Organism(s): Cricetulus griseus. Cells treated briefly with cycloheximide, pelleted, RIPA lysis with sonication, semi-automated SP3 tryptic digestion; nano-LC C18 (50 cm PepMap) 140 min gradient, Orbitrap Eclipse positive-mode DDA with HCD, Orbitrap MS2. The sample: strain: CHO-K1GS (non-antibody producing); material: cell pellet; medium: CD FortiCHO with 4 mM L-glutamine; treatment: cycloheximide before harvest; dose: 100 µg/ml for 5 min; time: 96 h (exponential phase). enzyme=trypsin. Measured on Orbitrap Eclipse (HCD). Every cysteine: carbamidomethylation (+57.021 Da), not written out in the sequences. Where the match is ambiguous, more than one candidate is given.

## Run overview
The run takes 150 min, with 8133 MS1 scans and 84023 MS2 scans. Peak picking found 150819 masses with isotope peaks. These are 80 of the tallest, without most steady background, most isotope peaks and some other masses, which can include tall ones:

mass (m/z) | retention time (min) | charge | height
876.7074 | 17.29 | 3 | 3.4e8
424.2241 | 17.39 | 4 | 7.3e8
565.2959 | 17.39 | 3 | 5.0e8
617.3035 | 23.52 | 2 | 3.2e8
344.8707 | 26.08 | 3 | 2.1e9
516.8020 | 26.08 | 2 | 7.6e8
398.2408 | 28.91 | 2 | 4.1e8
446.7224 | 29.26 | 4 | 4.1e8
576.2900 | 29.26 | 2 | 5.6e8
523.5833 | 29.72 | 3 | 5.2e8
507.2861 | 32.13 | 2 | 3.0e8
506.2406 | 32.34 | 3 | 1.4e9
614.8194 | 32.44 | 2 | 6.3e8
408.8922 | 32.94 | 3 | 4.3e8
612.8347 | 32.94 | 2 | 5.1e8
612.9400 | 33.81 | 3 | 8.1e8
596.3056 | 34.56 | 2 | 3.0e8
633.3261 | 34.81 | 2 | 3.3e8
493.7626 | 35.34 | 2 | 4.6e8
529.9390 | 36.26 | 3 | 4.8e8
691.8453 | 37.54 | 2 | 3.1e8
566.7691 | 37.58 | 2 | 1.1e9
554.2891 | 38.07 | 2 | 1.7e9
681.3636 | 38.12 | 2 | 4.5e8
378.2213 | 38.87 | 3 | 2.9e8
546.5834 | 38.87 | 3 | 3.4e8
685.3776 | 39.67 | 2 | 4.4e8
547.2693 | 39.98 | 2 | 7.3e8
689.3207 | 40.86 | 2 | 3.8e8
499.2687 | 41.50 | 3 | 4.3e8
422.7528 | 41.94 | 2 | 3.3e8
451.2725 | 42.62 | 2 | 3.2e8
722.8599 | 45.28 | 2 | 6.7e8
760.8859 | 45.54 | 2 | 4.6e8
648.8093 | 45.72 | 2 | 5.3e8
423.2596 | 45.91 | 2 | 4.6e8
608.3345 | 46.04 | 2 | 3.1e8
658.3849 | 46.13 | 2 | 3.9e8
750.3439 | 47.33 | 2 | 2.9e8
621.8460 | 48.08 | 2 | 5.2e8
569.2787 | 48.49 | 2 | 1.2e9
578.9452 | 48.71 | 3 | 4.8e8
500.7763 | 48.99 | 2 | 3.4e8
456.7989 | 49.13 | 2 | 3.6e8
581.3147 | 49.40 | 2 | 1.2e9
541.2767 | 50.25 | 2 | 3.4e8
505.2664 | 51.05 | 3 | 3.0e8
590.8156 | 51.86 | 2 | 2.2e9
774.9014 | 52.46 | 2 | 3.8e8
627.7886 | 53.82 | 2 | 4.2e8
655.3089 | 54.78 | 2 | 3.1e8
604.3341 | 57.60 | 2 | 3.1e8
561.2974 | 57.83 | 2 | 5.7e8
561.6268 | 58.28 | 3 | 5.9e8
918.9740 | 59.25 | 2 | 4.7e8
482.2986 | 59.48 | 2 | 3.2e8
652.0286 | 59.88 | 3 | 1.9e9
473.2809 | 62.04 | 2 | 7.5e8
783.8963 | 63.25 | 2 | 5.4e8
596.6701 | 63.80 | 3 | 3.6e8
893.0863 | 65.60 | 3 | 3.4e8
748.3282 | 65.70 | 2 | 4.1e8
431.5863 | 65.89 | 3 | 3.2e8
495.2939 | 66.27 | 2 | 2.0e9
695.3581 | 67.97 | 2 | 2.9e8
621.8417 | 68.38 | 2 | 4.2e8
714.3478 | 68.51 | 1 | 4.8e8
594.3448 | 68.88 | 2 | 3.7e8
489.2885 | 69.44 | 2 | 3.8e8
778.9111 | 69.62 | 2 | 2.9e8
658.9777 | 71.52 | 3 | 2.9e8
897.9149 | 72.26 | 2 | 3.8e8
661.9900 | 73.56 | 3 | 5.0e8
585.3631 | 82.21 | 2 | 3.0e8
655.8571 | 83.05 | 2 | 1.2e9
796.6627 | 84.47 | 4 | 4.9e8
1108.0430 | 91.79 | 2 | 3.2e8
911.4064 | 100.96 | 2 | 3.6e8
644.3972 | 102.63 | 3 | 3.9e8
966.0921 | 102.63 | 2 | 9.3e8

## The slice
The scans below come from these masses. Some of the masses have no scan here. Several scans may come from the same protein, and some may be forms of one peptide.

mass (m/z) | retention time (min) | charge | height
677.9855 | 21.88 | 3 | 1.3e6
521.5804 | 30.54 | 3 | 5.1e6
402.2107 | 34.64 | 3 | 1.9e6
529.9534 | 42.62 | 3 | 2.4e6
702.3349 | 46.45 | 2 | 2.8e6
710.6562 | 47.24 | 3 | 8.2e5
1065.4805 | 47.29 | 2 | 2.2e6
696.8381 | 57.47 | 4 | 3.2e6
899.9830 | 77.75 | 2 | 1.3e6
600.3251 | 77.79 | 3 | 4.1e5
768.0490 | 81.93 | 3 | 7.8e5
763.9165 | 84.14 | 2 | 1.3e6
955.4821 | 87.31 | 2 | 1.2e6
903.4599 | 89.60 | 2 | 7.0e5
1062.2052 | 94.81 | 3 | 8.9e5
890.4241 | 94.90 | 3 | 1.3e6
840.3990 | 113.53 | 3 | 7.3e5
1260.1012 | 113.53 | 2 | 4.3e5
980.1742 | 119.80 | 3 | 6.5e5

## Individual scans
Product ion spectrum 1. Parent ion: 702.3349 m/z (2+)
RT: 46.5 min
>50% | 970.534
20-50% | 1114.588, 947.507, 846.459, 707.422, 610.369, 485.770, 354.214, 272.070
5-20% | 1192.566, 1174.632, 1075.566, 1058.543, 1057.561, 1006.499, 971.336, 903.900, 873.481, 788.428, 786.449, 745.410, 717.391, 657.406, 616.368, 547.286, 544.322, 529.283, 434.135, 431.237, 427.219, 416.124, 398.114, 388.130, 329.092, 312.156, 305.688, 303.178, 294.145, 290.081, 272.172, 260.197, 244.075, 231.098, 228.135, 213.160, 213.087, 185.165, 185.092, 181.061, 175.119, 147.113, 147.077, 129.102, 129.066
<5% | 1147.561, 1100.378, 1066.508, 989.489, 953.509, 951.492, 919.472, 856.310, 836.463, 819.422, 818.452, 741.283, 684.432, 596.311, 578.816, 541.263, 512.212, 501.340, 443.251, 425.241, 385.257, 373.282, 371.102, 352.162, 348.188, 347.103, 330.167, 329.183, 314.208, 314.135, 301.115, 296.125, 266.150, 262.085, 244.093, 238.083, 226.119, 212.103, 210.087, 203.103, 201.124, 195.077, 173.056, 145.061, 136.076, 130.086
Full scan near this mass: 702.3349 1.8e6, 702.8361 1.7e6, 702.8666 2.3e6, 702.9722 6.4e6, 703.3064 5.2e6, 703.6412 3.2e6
Assignment: ECGSPSELLQQR, probability 99%
Fragment matches: 175.119 is y(1), 262.085 is a(2), 272.070 is b(2)-H2O, 290.081 is b(2), 296.125 is int. PSE-H2O, 303.178 is y(2), 312.156 is int. SEL-H2O, 314.135 is int. PSE, 329.092 is b(3)-H2O, 330.167 is int. SEL, 347.103 is b(3), 416.124 is b(4)-H2O, 427.219 is int. PSEL, 431.237 is y(3), 434.135 is b(4), 443.251 is int. SELL, 485.770 is y(8)++, 529.283 is y(9)++, 544.322 is y(4), 657.406 is y(5), 786.449 is y(6), 873.481 is y(7), 953.509 is y(8)-NH3, 970.534 is y(8), 1057.561 is y(9), 1114.588 is y(10)
Likely also present: GDQPGAGNDNDDDEPPQLPR (3+), giving 173.056 is b(2), 272.172 is y(2), 301.115 is b(3), 385.257 is y(3), 610.369 is y(5), 707.422 is y(6), 836.463 is y(7), 951.492 is y(8)

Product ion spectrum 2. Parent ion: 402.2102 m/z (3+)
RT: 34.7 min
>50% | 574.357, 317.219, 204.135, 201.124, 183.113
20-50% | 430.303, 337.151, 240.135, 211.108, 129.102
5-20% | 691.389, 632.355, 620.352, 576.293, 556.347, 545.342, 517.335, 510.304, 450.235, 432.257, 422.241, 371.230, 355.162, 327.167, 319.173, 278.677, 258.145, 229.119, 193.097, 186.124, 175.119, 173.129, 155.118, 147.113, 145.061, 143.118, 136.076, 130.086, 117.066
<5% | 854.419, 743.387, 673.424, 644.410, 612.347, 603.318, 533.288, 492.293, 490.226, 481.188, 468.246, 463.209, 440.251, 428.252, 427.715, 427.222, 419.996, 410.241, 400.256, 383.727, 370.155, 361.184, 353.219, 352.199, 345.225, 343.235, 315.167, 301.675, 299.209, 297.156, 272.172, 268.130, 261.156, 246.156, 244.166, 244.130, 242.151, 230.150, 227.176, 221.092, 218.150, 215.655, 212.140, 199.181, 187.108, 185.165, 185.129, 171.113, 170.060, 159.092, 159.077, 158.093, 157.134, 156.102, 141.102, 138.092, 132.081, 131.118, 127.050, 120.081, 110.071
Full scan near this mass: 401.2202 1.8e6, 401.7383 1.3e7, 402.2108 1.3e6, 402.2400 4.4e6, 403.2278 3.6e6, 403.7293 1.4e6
Assignment: GYIQMTHLNK, probability 90%
Fragment matches: 110.071 is Imm-H, 129.102 is y(1)-H2O, 130.086 is y(1)-NH3, 136.076 is Imm-Y, 147.113 is y(1), 193.097 is a(2), 221.092 is b(2), 244.130 is y(2)-NH3, 261.156 is y(2), 427.222 is y(7)-H2O++, 427.715 is y(7)-NH3++, 612.347 is y(5), 743.387 is y(6), 854.419 is y(7)-NH3
Likely also present: EVGSIIGK (2+), giving 204.135 is y(2), 229.119 is b(2), 317.219 is y(3), 430.303 is y(4), 517.335 is y(5), 574.357 is y(6), 673.424 is y(7)

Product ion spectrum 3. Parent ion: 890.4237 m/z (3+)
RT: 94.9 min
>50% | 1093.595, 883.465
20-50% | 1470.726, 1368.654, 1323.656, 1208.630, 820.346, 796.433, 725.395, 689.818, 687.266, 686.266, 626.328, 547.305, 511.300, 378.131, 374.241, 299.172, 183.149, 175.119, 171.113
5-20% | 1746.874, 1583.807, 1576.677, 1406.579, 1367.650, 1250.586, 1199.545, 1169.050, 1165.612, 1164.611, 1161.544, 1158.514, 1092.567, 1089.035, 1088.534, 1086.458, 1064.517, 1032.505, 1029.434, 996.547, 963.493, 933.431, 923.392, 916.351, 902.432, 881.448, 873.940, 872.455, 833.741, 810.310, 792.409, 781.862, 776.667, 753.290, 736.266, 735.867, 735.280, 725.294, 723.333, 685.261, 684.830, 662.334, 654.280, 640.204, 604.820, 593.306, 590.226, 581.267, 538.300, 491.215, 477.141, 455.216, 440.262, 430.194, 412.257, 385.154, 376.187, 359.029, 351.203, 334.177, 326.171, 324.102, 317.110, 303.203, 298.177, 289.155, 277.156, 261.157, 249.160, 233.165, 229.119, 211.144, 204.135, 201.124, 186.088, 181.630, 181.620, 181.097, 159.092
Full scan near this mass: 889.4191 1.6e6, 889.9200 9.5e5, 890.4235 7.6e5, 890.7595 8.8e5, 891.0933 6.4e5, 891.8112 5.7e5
Assignment: AVYCNSDIYLFDDPLSAVDAHVGK, probability 99%
Fragment matches: 171.113 is b(2), 183.149 is int. PL-CO, 201.124 is int. LS, 204.135 is y(2), 211.144 is int. PL, 229.119 is int. DI, 249.160 is int. IY-CO, 277.156 is int. IY, 298.177 is int. PLS, 303.203 is y(3), 317.110 is int. NSD, 324.102 is int. YC, 326.171 is int. DPL, 334.177 is b(3), 376.187 is int. LFD, 378.131 is int. FDD, 430.194 is int. NSDI, 440.262 is y(4), 477.141 is int. CNSD, 491.215 is int. LFDD, 511.300 is y(5), 538.300 is y(11)-H2O++, 547.305 is y(11)++, 604.820 is y(12)++, 626.328 is y(6), 662.334 is y(13)++, 725.395 is y(7), 735.867 is y(14)++, 792.409 is y(15)++, 796.433 is y(8), 810.310 is b(7), 873.940 is y(16)++, 883.465 is y(9), 923.392 is b(8), 996.547 is y(10), 1086.458 is b(9), 1088.534 is y(20)++, 1089.035 is y(20)++ isotope, 1093.595 is y(11), 1199.545 is b(10), 1208.630 is y(12), 1323.656 is y(13), 1470.726 is y(14), 1576.677 is b(13), 1583.807 is y(15), 1746.874 is y(16)

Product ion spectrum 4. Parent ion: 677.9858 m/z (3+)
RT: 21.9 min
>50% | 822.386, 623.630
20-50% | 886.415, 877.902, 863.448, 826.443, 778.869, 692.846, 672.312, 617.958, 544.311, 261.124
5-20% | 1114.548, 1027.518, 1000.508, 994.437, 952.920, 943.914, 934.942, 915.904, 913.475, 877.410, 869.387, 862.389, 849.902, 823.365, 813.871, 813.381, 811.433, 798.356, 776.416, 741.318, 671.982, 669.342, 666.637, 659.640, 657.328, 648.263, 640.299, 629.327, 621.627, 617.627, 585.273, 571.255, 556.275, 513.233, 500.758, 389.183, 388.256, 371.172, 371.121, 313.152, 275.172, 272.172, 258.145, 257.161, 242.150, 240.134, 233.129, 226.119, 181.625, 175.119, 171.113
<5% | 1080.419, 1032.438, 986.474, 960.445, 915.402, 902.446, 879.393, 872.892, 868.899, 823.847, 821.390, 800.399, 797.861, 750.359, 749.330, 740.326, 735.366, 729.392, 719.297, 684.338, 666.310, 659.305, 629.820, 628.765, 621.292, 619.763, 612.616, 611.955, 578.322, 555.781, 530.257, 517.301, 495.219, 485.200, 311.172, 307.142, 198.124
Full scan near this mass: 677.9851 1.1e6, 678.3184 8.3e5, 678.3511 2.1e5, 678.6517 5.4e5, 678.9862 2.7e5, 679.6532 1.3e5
Assignment: YPQSGDAGQQHSSTAELQK, probability 99%
Fragment matches: 198.124 is int. PQ-CO, 226.119 is int. PQ, 233.129 is a(2), 242.150 is int. LQ, 257.161 is y(2)-H2O, 258.145 is y(2)-NH3, 261.124 is b(2), 275.172 is y(2), 313.152 is int. PQS, 371.172 is b(3)-H2O, 388.256 is y(3), 389.183 is b(3), 485.200 is int. PQSGD, 500.758 is y(9)++, 517.301 is y(4), 555.781 is y(10)-H2O++, 556.275 is y(10)-NH3++, 619.763 is b(12)-H2O++, 623.630 is y(18)+++, 628.765 is b(12)++, 648.263 is b(6), 657.328 is y(12)++, 671.982 is precursor-H2O+++, 672.312 is precursor-NH3+++, 684.338 is y(13)-NH3++, 692.846 is y(13)++, 719.297 is b(7), 749.330 is b(15)-H2O++, 750.359 is y(14)++, 776.416 is y(7), 778.869 is y(15)++, 813.381 is y(16)-H2O++, 813.871 is y(16)-NH3++, 822.386 is y(16)++, 863.448 is y(8), 877.410 is y(17)-H2O++, 877.902 is y(17)-NH3++, 879.393 is b(17)++, 886.415 is y(17)++, 934.942 is y(18)++, 1000.508 is y(9), 1032.438 is b(10)

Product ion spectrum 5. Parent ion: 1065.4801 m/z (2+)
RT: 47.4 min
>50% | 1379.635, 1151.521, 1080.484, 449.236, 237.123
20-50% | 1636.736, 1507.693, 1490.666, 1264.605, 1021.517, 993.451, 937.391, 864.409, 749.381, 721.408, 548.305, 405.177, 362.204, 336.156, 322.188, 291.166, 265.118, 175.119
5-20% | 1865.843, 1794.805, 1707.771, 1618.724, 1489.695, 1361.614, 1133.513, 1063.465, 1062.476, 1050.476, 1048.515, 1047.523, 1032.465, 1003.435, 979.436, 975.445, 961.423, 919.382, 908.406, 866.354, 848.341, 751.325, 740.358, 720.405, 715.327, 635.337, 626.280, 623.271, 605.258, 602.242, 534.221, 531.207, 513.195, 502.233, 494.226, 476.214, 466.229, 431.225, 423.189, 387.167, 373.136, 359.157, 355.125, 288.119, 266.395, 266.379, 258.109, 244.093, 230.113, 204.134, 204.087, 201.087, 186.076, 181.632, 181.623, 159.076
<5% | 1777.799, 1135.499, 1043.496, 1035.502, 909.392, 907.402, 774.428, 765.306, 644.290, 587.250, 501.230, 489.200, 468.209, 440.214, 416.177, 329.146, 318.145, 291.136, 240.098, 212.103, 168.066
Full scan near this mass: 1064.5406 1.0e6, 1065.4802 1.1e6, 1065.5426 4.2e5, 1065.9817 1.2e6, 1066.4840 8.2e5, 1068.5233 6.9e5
Assignment: TYASAEQDLASEDNSVSASGK, probability 99%
Fragment matches: 159.076 is int. AS, 201.087 is int. AE, 204.134 is y(2), 212.103 is int. ASA-H2O, 230.113 is int. ASA, 237.123 is a(2), 240.098 is int. EQ-H2O, 244.093 is int. QD, 258.109 is int. EQ, 265.118 is b(2), 288.119 is int. SAE, 291.166 is y(3), 318.145 is b(3)-H2O, 329.146 is int. AEQ, 336.156 is b(3), 355.125 is int. EQD-H2O, 359.157 is int. ASAE, 362.204 is y(4), 373.136 is int. EQD, 405.177 is b(4)-H2O, 416.177 is int. SAEQ, 423.189 is b(4), 431.225 is y(5)-H2O, 449.236 is y(5), 466.229 is a(5), 476.214 is b(5)-H2O, 494.226 is b(5), 548.305 is y(6), 605.258 is b(6)-H2O, 623.271 is b(6), 635.337 is y(7), 749.381 is y(8), 751.325 is b(7), 848.341 is b(8)-H2O, 864.409 is y(9), 866.354 is b(8), 961.423 is b(9)-H2O, 975.445 is y(10)-H2O, 979.436 is b(9), 993.451 is y(10), 1032.465 is b(10)-H2O, 1050.476 is b(10), 1062.476 is y(11)-H2O, 1063.465 is y(11)-NH3, 1080.484 is y(11), 1133.513 is y(12)-H2O, 1151.521 is y(12), 1264.605 is y(13), 1361.614 is y(14)-H2O, 1379.635 is y(14), 1490.666 is y(15)-NH3, 1507.693 is y(15), 1618.724 is y(16)-H2O, 1636.736 is y(16), 1707.771 is y(17), 1794.805 is y(18), 1865.843 is y(19)

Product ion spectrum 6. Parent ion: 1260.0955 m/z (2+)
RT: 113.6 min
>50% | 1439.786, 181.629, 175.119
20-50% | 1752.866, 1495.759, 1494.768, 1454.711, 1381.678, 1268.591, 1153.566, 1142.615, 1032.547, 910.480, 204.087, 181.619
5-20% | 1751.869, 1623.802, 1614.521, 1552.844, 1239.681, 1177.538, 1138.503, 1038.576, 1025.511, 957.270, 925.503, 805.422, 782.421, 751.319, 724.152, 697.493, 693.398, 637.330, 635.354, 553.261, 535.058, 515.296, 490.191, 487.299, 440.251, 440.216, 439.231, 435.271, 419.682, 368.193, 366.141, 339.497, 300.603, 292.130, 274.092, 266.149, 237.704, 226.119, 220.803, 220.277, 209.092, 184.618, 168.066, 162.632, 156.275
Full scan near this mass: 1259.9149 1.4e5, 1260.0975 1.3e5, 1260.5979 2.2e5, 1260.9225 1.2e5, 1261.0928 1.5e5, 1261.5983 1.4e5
Assignment: ISEMGSYQELLDQDGAFAEFLR, probability 99%
Fragment matches: 175.119 is y(1), 435.271 is y(3), 635.354 is y(5), 782.421 is y(6), 910.480 is y(8), 1025.511 is y(9), 1138.503 is b(10), 1153.566 is y(10), 1268.591 is y(11), 1381.678 is y(12), 1494.768 is y(13), 1495.759 is y(13) isotope, 1623.802 is y(14), 1751.869 is y(15), 1752.866 is y(15) isotope

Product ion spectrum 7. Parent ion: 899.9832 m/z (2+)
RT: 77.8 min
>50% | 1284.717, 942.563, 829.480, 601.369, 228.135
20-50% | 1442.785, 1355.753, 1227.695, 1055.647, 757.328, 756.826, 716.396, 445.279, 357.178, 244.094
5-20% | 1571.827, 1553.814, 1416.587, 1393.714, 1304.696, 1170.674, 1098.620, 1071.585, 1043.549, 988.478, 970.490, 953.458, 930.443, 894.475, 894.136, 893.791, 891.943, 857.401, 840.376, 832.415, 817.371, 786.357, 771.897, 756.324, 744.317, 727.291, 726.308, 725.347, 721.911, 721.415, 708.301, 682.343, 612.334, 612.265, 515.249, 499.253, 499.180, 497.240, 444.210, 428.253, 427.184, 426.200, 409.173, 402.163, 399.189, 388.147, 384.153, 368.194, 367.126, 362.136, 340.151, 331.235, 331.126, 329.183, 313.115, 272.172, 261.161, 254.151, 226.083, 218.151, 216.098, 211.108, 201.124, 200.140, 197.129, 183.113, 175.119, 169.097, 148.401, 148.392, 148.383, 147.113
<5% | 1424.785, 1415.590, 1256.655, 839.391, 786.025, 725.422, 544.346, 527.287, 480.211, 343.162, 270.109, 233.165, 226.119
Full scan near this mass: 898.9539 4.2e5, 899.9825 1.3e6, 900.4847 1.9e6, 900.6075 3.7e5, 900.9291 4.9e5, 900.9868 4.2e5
Assignment: INESAGGDIIIDGVNIAK, probability 99%
Fragment matches: 147.113 is y(1), 200.140 is a(2), 201.124 is y(2)-NH3, 211.108 is b(2)-NH3, 216.098 is int. SAG, 218.151 is y(2), 226.083 is int. NE-H2O, 228.135 is b(2), 244.094 is int. NE, 313.115 is int. NES-H2O, 329.183 is a(3), 331.126 is int. NES, 331.235 is y(3), 340.151 is b(3)-NH3, 343.162 is int. GGDI, 357.178 is b(3), 402.163 is int. NESA, 426.200 is b(4)-H2O, 427.184 is b(4)-NH3, 428.253 is y(4)-NH3, 444.210 is b(4), 445.279 is y(4), 497.240 is b(5)-H2O, 515.249 is b(5), 544.346 is y(5), 601.369 is y(6), 612.265 is b(7)-NH3, 716.396 is y(7), 726.308 is b(8)-H2O, 727.291 is b(8)-NH3, 744.317 is b(8), 829.480 is y(8), 839.391 is b(9)-H2O, 840.376 is b(9)-NH3, 857.401 is b(9), 942.563 is y(9), 953.458 is b(10)-NH3, 970.490 is b(10), 1055.647 is y(10), 1170.674 is y(11), 1227.695 is y(12), 1284.717 is y(13), 1355.753 is y(14), 1424.785 is y(15)-H2O, 1442.785 is y(15), 1553.814 is y(16)-H2O, 1571.827 is y(16)

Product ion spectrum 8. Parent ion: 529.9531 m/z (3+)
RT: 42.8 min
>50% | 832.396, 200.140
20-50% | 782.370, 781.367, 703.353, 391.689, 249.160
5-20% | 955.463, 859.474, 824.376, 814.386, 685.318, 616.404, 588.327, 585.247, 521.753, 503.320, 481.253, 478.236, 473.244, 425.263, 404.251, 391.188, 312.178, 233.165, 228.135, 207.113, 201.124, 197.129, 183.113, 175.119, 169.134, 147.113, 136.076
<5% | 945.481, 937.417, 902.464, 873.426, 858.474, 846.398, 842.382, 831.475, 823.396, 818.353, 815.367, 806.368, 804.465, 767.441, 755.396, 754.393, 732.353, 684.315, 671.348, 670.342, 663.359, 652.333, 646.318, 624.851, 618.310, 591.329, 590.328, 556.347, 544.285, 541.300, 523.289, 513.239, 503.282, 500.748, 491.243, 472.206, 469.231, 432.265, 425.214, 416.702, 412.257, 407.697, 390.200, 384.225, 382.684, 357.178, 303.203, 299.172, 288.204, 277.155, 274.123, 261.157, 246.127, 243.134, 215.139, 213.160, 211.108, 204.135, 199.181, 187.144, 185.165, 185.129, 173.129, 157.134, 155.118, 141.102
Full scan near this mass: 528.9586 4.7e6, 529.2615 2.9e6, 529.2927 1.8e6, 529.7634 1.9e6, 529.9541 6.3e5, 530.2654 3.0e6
Assignment: ESKPVENGMLVTVGK, probability 90%
Fragment matches: 147.113 is y(1), 204.135 is y(2), 303.203 is y(3), 404.251 is y(4), 503.320 is y(5), 523.289 is b(5)-H2O, 541.300 is b(5), 616.404 is y(6), 652.333 is b(6)-H2O, 670.342 is b(6), 804.465 is y(8), 823.396 is b(8)-H2O, 824.376 is b(8)-NH3
Likely also present: NIEDYIHR (2+), giving 175.119 is y(1), 228.135 is b(2), 312.178 is y(2), 357.178 is b(3), 425.263 is y(3), 472.206 is b(4), 588.327 is y(4), 703.353 is y(5), 832.396 is y(6), 945.481 is y(7)

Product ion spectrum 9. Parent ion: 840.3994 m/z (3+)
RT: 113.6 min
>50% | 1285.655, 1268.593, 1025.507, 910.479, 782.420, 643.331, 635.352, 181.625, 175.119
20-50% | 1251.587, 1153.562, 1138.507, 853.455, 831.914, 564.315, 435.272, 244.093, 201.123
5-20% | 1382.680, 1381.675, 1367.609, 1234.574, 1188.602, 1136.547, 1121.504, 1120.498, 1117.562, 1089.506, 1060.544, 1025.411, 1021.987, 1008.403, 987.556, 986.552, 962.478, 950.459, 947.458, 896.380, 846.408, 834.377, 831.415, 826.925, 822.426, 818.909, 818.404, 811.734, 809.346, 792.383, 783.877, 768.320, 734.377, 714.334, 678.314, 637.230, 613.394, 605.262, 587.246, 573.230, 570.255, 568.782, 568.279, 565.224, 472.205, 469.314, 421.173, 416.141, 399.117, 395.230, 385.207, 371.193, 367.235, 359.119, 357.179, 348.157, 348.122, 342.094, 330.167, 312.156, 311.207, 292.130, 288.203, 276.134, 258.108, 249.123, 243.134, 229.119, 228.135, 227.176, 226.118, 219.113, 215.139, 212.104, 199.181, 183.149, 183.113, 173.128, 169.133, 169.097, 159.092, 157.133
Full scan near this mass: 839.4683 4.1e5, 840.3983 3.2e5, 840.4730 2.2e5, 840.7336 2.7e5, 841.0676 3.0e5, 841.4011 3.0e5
Same neutral mass as scan 6, in a different charge state and at about the same time. Recurring here: that scan's y(3), y(5), y(6), y(8), y(9), y(10), y(11) and y(12).
Assignment: ISEMGSYQELLDQDGAFAEFLR, probability 99%
Fragment matches: 173.128 is a(2), 175.119 is y(1), 183.113 is b(2)-H2O, 199.181 is int. LL-CO, 201.123 is b(2), 215.139 is int. EL-CO, 219.113 is int. AF, 227.176 is int. LL, 229.119 is int. LD, 243.134 is int. EL, 244.093 is int. DQ, 258.108 is int. QE, 276.134 is int. GAF, 288.203 is y(2), 292.130 is int. YQ, 312.156 is b(3)-H2O, 330.167 is b(3), 348.122 is int. SEM, 348.157 is int. FAE, 357.179 is int. LDQ, 359.119 is int. DQD, 371.193 is int. QEL, 416.141 is int. DQDG, 421.173 is int. YQE, 435.272 is y(3), 472.205 is int. LDQD, 564.315 is y(4), 568.279 is y(10)-H2O++, 587.246 is b(6)-H2O, 605.262 is b(6), 635.352 is y(5), 768.320 is b(7), 782.420 is y(6), 853.455 is y(7), 896.380 is b(8), 910.479 is y(8), 1008.403 is b(9)-NH3, 1025.507 is y(9), 1120.498 is b(10)-H2O, 1121.504 is b(10)-H2O isotope, 1136.547 is y(10)-NH3, 1138.507 is b(10), 1153.562 is y(10), 1234.574 is b(11)-NH3, 1251.587 is b(11), 1268.593 is y(11), 1381.675 is y(12), 1382.680 is y(12) isotope

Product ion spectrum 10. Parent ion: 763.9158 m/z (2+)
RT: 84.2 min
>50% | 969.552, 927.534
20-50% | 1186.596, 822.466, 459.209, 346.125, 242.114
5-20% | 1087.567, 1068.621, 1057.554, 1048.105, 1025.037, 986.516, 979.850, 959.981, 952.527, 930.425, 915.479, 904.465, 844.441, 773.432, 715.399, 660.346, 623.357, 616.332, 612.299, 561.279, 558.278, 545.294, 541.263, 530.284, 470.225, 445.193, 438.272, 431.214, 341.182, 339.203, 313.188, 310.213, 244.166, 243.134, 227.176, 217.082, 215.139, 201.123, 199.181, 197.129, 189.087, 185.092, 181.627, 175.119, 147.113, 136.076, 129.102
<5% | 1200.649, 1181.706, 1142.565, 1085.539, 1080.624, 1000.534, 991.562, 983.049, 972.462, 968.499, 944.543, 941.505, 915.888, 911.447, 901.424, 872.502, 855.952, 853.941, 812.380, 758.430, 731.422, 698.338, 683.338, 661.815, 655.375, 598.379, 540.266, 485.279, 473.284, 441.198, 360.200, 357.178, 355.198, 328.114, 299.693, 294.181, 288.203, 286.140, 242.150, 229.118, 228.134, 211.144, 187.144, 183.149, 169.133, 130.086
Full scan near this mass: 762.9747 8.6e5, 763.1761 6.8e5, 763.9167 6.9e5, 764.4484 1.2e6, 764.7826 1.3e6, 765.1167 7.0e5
Assignment: SEEIVPVLVNNWK, probability 99%
Fragment matches: 129.102 is y(1)-H2O, 130.086 is y(1)-NH3, 147.113 is y(1), 189.087 is a(2), 217.082 is b(2), 310.213 is int. IVP, 328.114 is b(3)-H2O, 346.125 is b(3), 431.214 is a(4), 441.198 is b(4)-H2O, 459.209 is b(4), 485.279 is y(8)++, 530.284 is a(5), 540.266 is b(5)-H2O, 558.278 is b(5), 561.279 is y(4), 660.346 is y(5), 773.432 is y(6), 872.502 is y(7), 952.527 is y(8)-NH3, 969.552 is y(8), 1068.621 is y(9), 1181.706 is y(10)

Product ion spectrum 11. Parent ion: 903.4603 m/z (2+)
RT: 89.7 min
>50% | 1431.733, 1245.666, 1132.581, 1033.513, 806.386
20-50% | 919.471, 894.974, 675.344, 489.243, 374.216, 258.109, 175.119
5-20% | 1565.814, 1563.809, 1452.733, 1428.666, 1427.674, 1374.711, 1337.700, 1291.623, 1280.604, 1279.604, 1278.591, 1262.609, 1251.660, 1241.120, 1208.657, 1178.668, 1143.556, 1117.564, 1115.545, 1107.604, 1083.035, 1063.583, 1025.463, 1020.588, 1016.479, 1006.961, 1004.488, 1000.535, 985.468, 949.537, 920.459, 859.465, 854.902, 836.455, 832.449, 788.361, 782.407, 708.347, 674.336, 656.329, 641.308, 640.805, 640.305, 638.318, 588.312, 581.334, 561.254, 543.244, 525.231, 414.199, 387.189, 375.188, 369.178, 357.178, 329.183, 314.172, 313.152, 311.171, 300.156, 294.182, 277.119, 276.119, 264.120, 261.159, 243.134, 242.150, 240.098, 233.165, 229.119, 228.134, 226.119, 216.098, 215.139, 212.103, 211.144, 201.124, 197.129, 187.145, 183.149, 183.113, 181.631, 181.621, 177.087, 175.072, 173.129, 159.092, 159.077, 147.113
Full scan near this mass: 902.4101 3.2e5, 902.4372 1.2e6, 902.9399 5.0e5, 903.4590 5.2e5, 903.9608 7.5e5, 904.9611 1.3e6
Assignment: SSTVGEIVNLMSVDAQR, probability 99%
Fragment matches: 173.129 is int. TV-CO, 175.072 is b(2), 175.119 is y(1), 183.113 is int. TV-H2O, 201.124 is int. TV, 215.139 is int. EI-CO, 228.134 is int. NL, 243.134 is int. EI, 258.109 is b(3)-H2O, 276.119 is b(3), 300.156 is int. GEI, 357.178 is b(4)-H2O, 374.216 is y(3), 375.188 is b(4), 387.189 is int. TVGE, 414.199 is b(5)-H2O, 489.243 is y(4), 543.244 is b(6)-H2O, 561.254 is b(6), 588.312 is y(5), 656.329 is b(7)-H2O, 674.336 is b(7), 675.344 is y(6), 806.386 is y(7), 919.471 is y(8), 1000.535 is b(10), 1016.479 is y(9)-NH3, 1033.513 is y(9), 1115.545 is y(10)-NH3, 1132.581 is y(10), 1245.666 is y(11), 1374.711 is y(12), 1431.733 is y(13)

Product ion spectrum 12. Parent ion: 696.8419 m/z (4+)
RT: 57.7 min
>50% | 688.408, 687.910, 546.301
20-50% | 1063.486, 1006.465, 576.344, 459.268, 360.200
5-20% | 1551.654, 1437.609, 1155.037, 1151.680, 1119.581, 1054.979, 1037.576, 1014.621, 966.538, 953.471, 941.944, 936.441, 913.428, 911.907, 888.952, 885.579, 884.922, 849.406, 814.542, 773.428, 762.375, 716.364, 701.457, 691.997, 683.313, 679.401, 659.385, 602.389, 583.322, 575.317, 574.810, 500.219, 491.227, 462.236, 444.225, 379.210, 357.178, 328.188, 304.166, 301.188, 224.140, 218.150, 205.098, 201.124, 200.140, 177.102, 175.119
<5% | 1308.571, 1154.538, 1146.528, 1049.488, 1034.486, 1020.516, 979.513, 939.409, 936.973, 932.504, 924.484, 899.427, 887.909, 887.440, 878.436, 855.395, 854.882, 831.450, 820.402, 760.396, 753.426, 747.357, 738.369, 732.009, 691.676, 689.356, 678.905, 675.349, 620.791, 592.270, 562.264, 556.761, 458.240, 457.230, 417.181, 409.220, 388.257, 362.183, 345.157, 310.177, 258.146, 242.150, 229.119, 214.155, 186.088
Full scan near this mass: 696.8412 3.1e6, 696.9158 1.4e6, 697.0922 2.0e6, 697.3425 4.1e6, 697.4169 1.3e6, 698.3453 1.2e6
Assignment: GFVSALPDKLNHECAEGGENLSVGQR, probability 99%
Fragment matches: 175.119 is y(1), 177.102 is a(2), 205.098 is b(2), 258.146 is int. VSA, 304.166 is b(3), 357.178 is int. ENL, 360.200 is y(3), 444.225 is b(5)-H2O, 459.268 is y(4), 462.236 is b(5), 546.301 is y(5), 575.317 is b(6), 659.385 is y(6), 773.428 is y(7), 820.402 is b(15)++, 884.922 is b(16)++, 913.428 is b(17)++, 941.944 is b(18)++, 1006.465 is b(19)++, 1054.979 is b(20)-NH3++, 1063.486 is b(20)++, 1154.538 is b(22)-H2O++, 1155.037 is b(22)-NH3++

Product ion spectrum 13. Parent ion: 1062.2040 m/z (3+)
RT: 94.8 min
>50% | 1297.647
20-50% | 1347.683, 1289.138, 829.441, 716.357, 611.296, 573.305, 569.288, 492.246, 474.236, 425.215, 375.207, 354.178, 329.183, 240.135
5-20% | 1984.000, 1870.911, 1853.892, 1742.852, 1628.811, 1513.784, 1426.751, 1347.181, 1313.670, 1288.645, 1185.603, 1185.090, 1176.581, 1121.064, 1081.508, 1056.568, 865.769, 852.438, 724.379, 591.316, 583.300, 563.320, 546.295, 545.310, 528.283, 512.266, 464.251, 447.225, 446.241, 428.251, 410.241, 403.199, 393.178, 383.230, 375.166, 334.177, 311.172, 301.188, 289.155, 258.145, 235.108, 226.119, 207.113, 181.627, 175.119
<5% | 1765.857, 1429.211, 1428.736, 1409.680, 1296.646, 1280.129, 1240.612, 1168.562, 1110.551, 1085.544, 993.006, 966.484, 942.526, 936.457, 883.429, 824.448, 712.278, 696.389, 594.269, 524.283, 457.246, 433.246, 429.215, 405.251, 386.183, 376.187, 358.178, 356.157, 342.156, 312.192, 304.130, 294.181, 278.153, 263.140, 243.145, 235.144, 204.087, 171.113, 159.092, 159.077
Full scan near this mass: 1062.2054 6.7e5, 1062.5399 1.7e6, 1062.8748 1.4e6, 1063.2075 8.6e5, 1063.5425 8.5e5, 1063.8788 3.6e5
Assignment: GTVAYVPQQAWIQNDSLQENILFGHPMK, probability 99%
Fragment matches: 159.077 is b(2), 159.092 is Imm-W, 171.113 is int. VA, 207.113 is int. AY-CO, 226.119 is int. PQ, 235.108 is int. AY, 235.144 is int. YV-CO, 240.135 is b(3)-H2O, 258.145 is b(3), 263.140 is int. YV, 278.153 is y(2), 301.188 is a(4), 311.172 is b(4)-H2O, 329.183 is b(4), 334.177 is int. VAY, 342.156 is int. FGH, 354.178 is int. PQQ, 358.178 is y(3)-NH3, 375.207 is y(3), 386.183 is int. QAW, 425.215 is int. PQQA, 433.246 is int. VAYV, 464.251 is a(5), 474.236 is b(5)-H2O, 492.246 is b(5), 512.266 is y(4), 563.320 is a(6), 569.288 is y(5), 573.305 is b(6)-H2O, 591.316 is b(6), 611.296 is int. PQQAW, 716.357 is y(6), 724.379 is int. PQQAWI, 829.441 is y(7), 942.526 is y(8), 1056.568 is y(9), 1085.544 is y(18)++, 1121.064 is y(19)++, 1176.581 is y(20)-NH3++, 1185.090 is y(20)++, 1185.603 is y(10), 1240.612 is y(21)-NH3++, 1288.645 is y(22)-H2O++, 1289.138 is y(22)-NH3++, 1296.646 is y(11)-NH3, 1297.647 is y(22)++, 1313.670 is y(11), 1347.181 is y(23)++, 1347.683 is y(23)++ isotope, 1426.751 is y(12), 1513.784 is y(13), 1628.811 is y(14), 1742.852 is y(15), 1870.911 is y(16), 1984.000 is y(17)

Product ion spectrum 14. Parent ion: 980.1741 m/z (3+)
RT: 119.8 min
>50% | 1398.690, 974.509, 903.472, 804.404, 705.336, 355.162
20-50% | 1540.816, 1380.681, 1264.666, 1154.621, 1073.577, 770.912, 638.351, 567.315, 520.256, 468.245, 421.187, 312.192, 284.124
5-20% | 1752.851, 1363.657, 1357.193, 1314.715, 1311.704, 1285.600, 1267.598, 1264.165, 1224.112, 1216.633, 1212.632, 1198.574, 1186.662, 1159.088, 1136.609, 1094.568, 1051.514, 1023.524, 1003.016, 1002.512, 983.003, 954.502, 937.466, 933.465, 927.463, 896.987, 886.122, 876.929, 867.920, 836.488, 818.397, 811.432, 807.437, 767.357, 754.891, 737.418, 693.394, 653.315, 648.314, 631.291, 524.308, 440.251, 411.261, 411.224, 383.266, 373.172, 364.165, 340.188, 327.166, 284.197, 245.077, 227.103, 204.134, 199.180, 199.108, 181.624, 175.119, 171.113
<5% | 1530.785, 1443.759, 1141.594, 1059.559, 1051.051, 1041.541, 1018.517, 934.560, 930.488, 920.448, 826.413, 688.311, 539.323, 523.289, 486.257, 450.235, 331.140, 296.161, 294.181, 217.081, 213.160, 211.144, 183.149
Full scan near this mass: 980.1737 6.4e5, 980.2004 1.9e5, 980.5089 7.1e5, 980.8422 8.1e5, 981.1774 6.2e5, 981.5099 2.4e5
Assignment: DEPPTLNGINFSIPEGALVAVVGQVGCGK, probability 99%
Fragment matches: 171.113 is int. GI, 183.149 is int. IP-CO, 199.108 is int. PT, 204.134 is y(2), 211.144 is int. IP, 213.160 is int. LV, 217.081 is a(2), 227.103 is int. EP, 245.077 is b(2), 284.124 is int. PEG, 284.197 is int. ALV, 294.181 is int. PTL-H2O, 296.161 is int. PPT, 312.192 is int. PTL, 340.188 is int. IPE, 355.162 is int. PEGA, 364.165 is y(3), 383.266 is int. LVAV, 421.187 is y(4), 468.245 is int. PEGAL, 520.256 is y(5), 523.289 is int. PPTLN, 567.315 is int. PEGALV, 631.291 is y(6)-NH3, 648.314 is y(6), 653.315 is b(6), 688.311 is y(7)-NH3, 705.336 is y(7), 767.357 is b(7), 770.912 is y(16)++, 804.404 is y(8), 903.472 is y(9), 937.466 is b(9), 974.509 is y(10), 1051.514 is b(10), 1073.577 is y(11), 1186.662 is y(12), 1198.574 is b(11), 1267.598 is b(12)-H2O, 1285.600 is b(12), 1314.715 is y(14), 1380.681 is b(13)-H2O, 1398.690 is b(13), 1443.759 is y(15), 1540.816 is y(16), 1752.851 is b(17)

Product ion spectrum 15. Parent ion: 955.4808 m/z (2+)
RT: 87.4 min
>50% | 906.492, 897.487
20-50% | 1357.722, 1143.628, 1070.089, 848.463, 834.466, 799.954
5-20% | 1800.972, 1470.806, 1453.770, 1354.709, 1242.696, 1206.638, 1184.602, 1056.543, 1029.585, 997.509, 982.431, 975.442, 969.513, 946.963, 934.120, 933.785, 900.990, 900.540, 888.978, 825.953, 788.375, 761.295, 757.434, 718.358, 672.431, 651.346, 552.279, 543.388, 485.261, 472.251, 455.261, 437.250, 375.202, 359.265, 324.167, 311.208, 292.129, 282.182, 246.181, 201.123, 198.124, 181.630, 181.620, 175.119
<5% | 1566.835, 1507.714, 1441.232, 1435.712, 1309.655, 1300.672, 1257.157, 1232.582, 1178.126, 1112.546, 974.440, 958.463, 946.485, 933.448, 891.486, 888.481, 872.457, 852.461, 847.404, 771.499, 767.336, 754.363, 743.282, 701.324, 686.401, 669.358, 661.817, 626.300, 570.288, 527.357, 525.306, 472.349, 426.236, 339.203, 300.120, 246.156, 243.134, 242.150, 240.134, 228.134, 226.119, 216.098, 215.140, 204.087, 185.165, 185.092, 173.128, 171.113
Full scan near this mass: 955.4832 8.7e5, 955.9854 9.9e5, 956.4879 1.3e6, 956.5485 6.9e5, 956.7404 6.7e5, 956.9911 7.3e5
Assignment: GSS[+79.9663]KLDVNEEVEALIVK, probability 75% / none of these, probability 25%
Fragment matches: 246.181 is y(2), 359.265 is y(3), 455.261 is b(5)-H3PO4, 472.349 is y(4), 543.388 is y(5), 570.288 is b(6)-H3PO4, 669.358 is b(7)-H3PO4, 672.431 is y(6), 767.336 is b(7), 771.499 is y(7), 799.954 is y(14)++, 834.466 is y(15)-H3PO4++, 900.540 is y(8), 906.492 is precursor-H3PO4++, 946.963 is precursor-NH3++, 1029.585 is y(9), 1143.628 is y(10), 1242.696 is y(11), 1357.722 is y(12), 1453.770 is y(13)-NH3, 1470.806 is y(13)

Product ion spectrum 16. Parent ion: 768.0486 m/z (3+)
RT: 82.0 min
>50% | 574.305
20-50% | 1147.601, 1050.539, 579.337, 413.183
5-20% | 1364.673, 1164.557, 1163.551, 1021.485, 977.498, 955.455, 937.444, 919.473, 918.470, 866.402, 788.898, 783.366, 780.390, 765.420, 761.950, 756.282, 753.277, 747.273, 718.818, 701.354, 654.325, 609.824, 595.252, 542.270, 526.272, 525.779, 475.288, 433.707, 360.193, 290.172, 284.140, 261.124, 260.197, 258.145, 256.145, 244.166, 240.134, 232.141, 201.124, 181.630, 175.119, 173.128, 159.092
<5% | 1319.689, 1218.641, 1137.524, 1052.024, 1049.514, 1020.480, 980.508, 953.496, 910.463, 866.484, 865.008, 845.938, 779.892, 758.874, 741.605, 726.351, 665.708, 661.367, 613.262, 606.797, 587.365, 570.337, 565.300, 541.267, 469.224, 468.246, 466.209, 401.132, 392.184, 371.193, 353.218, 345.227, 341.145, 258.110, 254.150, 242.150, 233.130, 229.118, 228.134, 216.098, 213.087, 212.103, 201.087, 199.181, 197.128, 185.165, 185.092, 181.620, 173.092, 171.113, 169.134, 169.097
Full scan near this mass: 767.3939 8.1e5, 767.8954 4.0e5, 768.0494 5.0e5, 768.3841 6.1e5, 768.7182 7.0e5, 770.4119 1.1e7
Assignment: EAPWEIQETAPPSTWPHLGR, probability 99%
Fragment matches: 159.092 is Imm-W, 169.097 is int. AP, 173.092 is a(2), 175.119 is y(1), 185.092 is int. PS, 201.087 is b(2), 232.141 is y(2), 233.130 is y(4)-NH3++, 242.150 is int. IQ, 256.145 is int. PW-CO, 258.110 is int. QE, 284.140 is int. PW, 290.172 is y(5)++, 345.227 is y(3), 371.193 is int. EIQ, 413.183 is int. PWE, 466.209 is b(4)-H2O, 468.246 is y(8)-H2O++, 525.779 is y(9)++, 565.300 is y(10)-H2O++, 574.305 is y(10)++, 579.337 is y(5), 595.252 is b(5)-H2O, 609.824 is y(11)++, 613.262 is b(5), 654.325 is int. PWEIQ, 701.354 is y(18)+++, 726.351 is b(6), 765.420 is y(6), 779.892 is y(14)-H2O++, 780.390 is y(14)-NH3++, 783.366 is int. PWEIQE, 788.898 is y(14)++, 953.496 is y(8), 1137.524 is b(10)-H2O, 1147.601 is y(10), 1218.641 is y(11), 1319.689 is y(12)
Likely also present: GISLNMEQWSQLK (2+), giving 171.113 is b(2), 258.145 is b(3), 260.197 is y(2), 475.288 is y(4), 661.367 is y(5), 918.470 is y(7), 1049.514 is y(8), 1163.551 is y(9)

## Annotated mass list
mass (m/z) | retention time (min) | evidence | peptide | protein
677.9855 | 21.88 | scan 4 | YPQSGDAGQQHSSTAELQK | a variant or close relative of Abcc1
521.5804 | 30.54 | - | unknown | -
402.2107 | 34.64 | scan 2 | GYIQMTHLNK | Abcc1
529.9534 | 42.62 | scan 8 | ESKPVENGMLVTVGK | Abcc1
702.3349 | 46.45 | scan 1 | ECGSPSELLQQR | Abcc1
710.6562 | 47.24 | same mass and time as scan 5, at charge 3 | TYASAEQDLASEDNSVSASGK | Abcc1
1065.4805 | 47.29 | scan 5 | TYASAEQDLASEDNSVSASGK | Abcc1
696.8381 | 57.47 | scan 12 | GFVSALPDKLNHECAEGGENLSVGQR | Abcc1
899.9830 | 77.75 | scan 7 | INESAGGDIIIDGVNIAK | Abcc1
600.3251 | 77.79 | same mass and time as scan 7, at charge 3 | INESAGGDIIIDGVNIAK | Abcc1
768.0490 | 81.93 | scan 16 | EAPWEIQETAPPSTWPHLGR | Abcc1
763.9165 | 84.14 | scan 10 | SEEIVPVLVNNWK | Abcc1
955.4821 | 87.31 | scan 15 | GSS[+79.9663]KLDVNEEVEALIVK (uncertain) | Abcc1, if the peptide is right
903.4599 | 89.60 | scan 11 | SSTVGEIVNLMSVDAQR | Abcc1
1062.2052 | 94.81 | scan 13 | GTVAYVPQQAWIQNDSLQENILFGHPMK | Abcc1
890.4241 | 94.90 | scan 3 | AVYCNSDIYLFDDPLSAVDAHVGK | Abcc1
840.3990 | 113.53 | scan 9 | ISEMGSYQELLDQDGAFAEFLR | Abcc1
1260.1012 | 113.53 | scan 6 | ISEMGSYQELLDQDGAFAEFLR | Abcc1
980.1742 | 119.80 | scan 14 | DEPPTLNGINFSIPEGALVAVVGQVGCGK | Abcc1

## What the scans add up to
- Scans 1, 2, 3, 4, 5, 6, 7, 8, 9, 10, 11, 12, 13, 14 and 16: 14 peptides of Multidrug resistance-associated protein 1 (Abcc1, A0A8C2M1N3) or of its close relatives. Scan 15 may belong here too.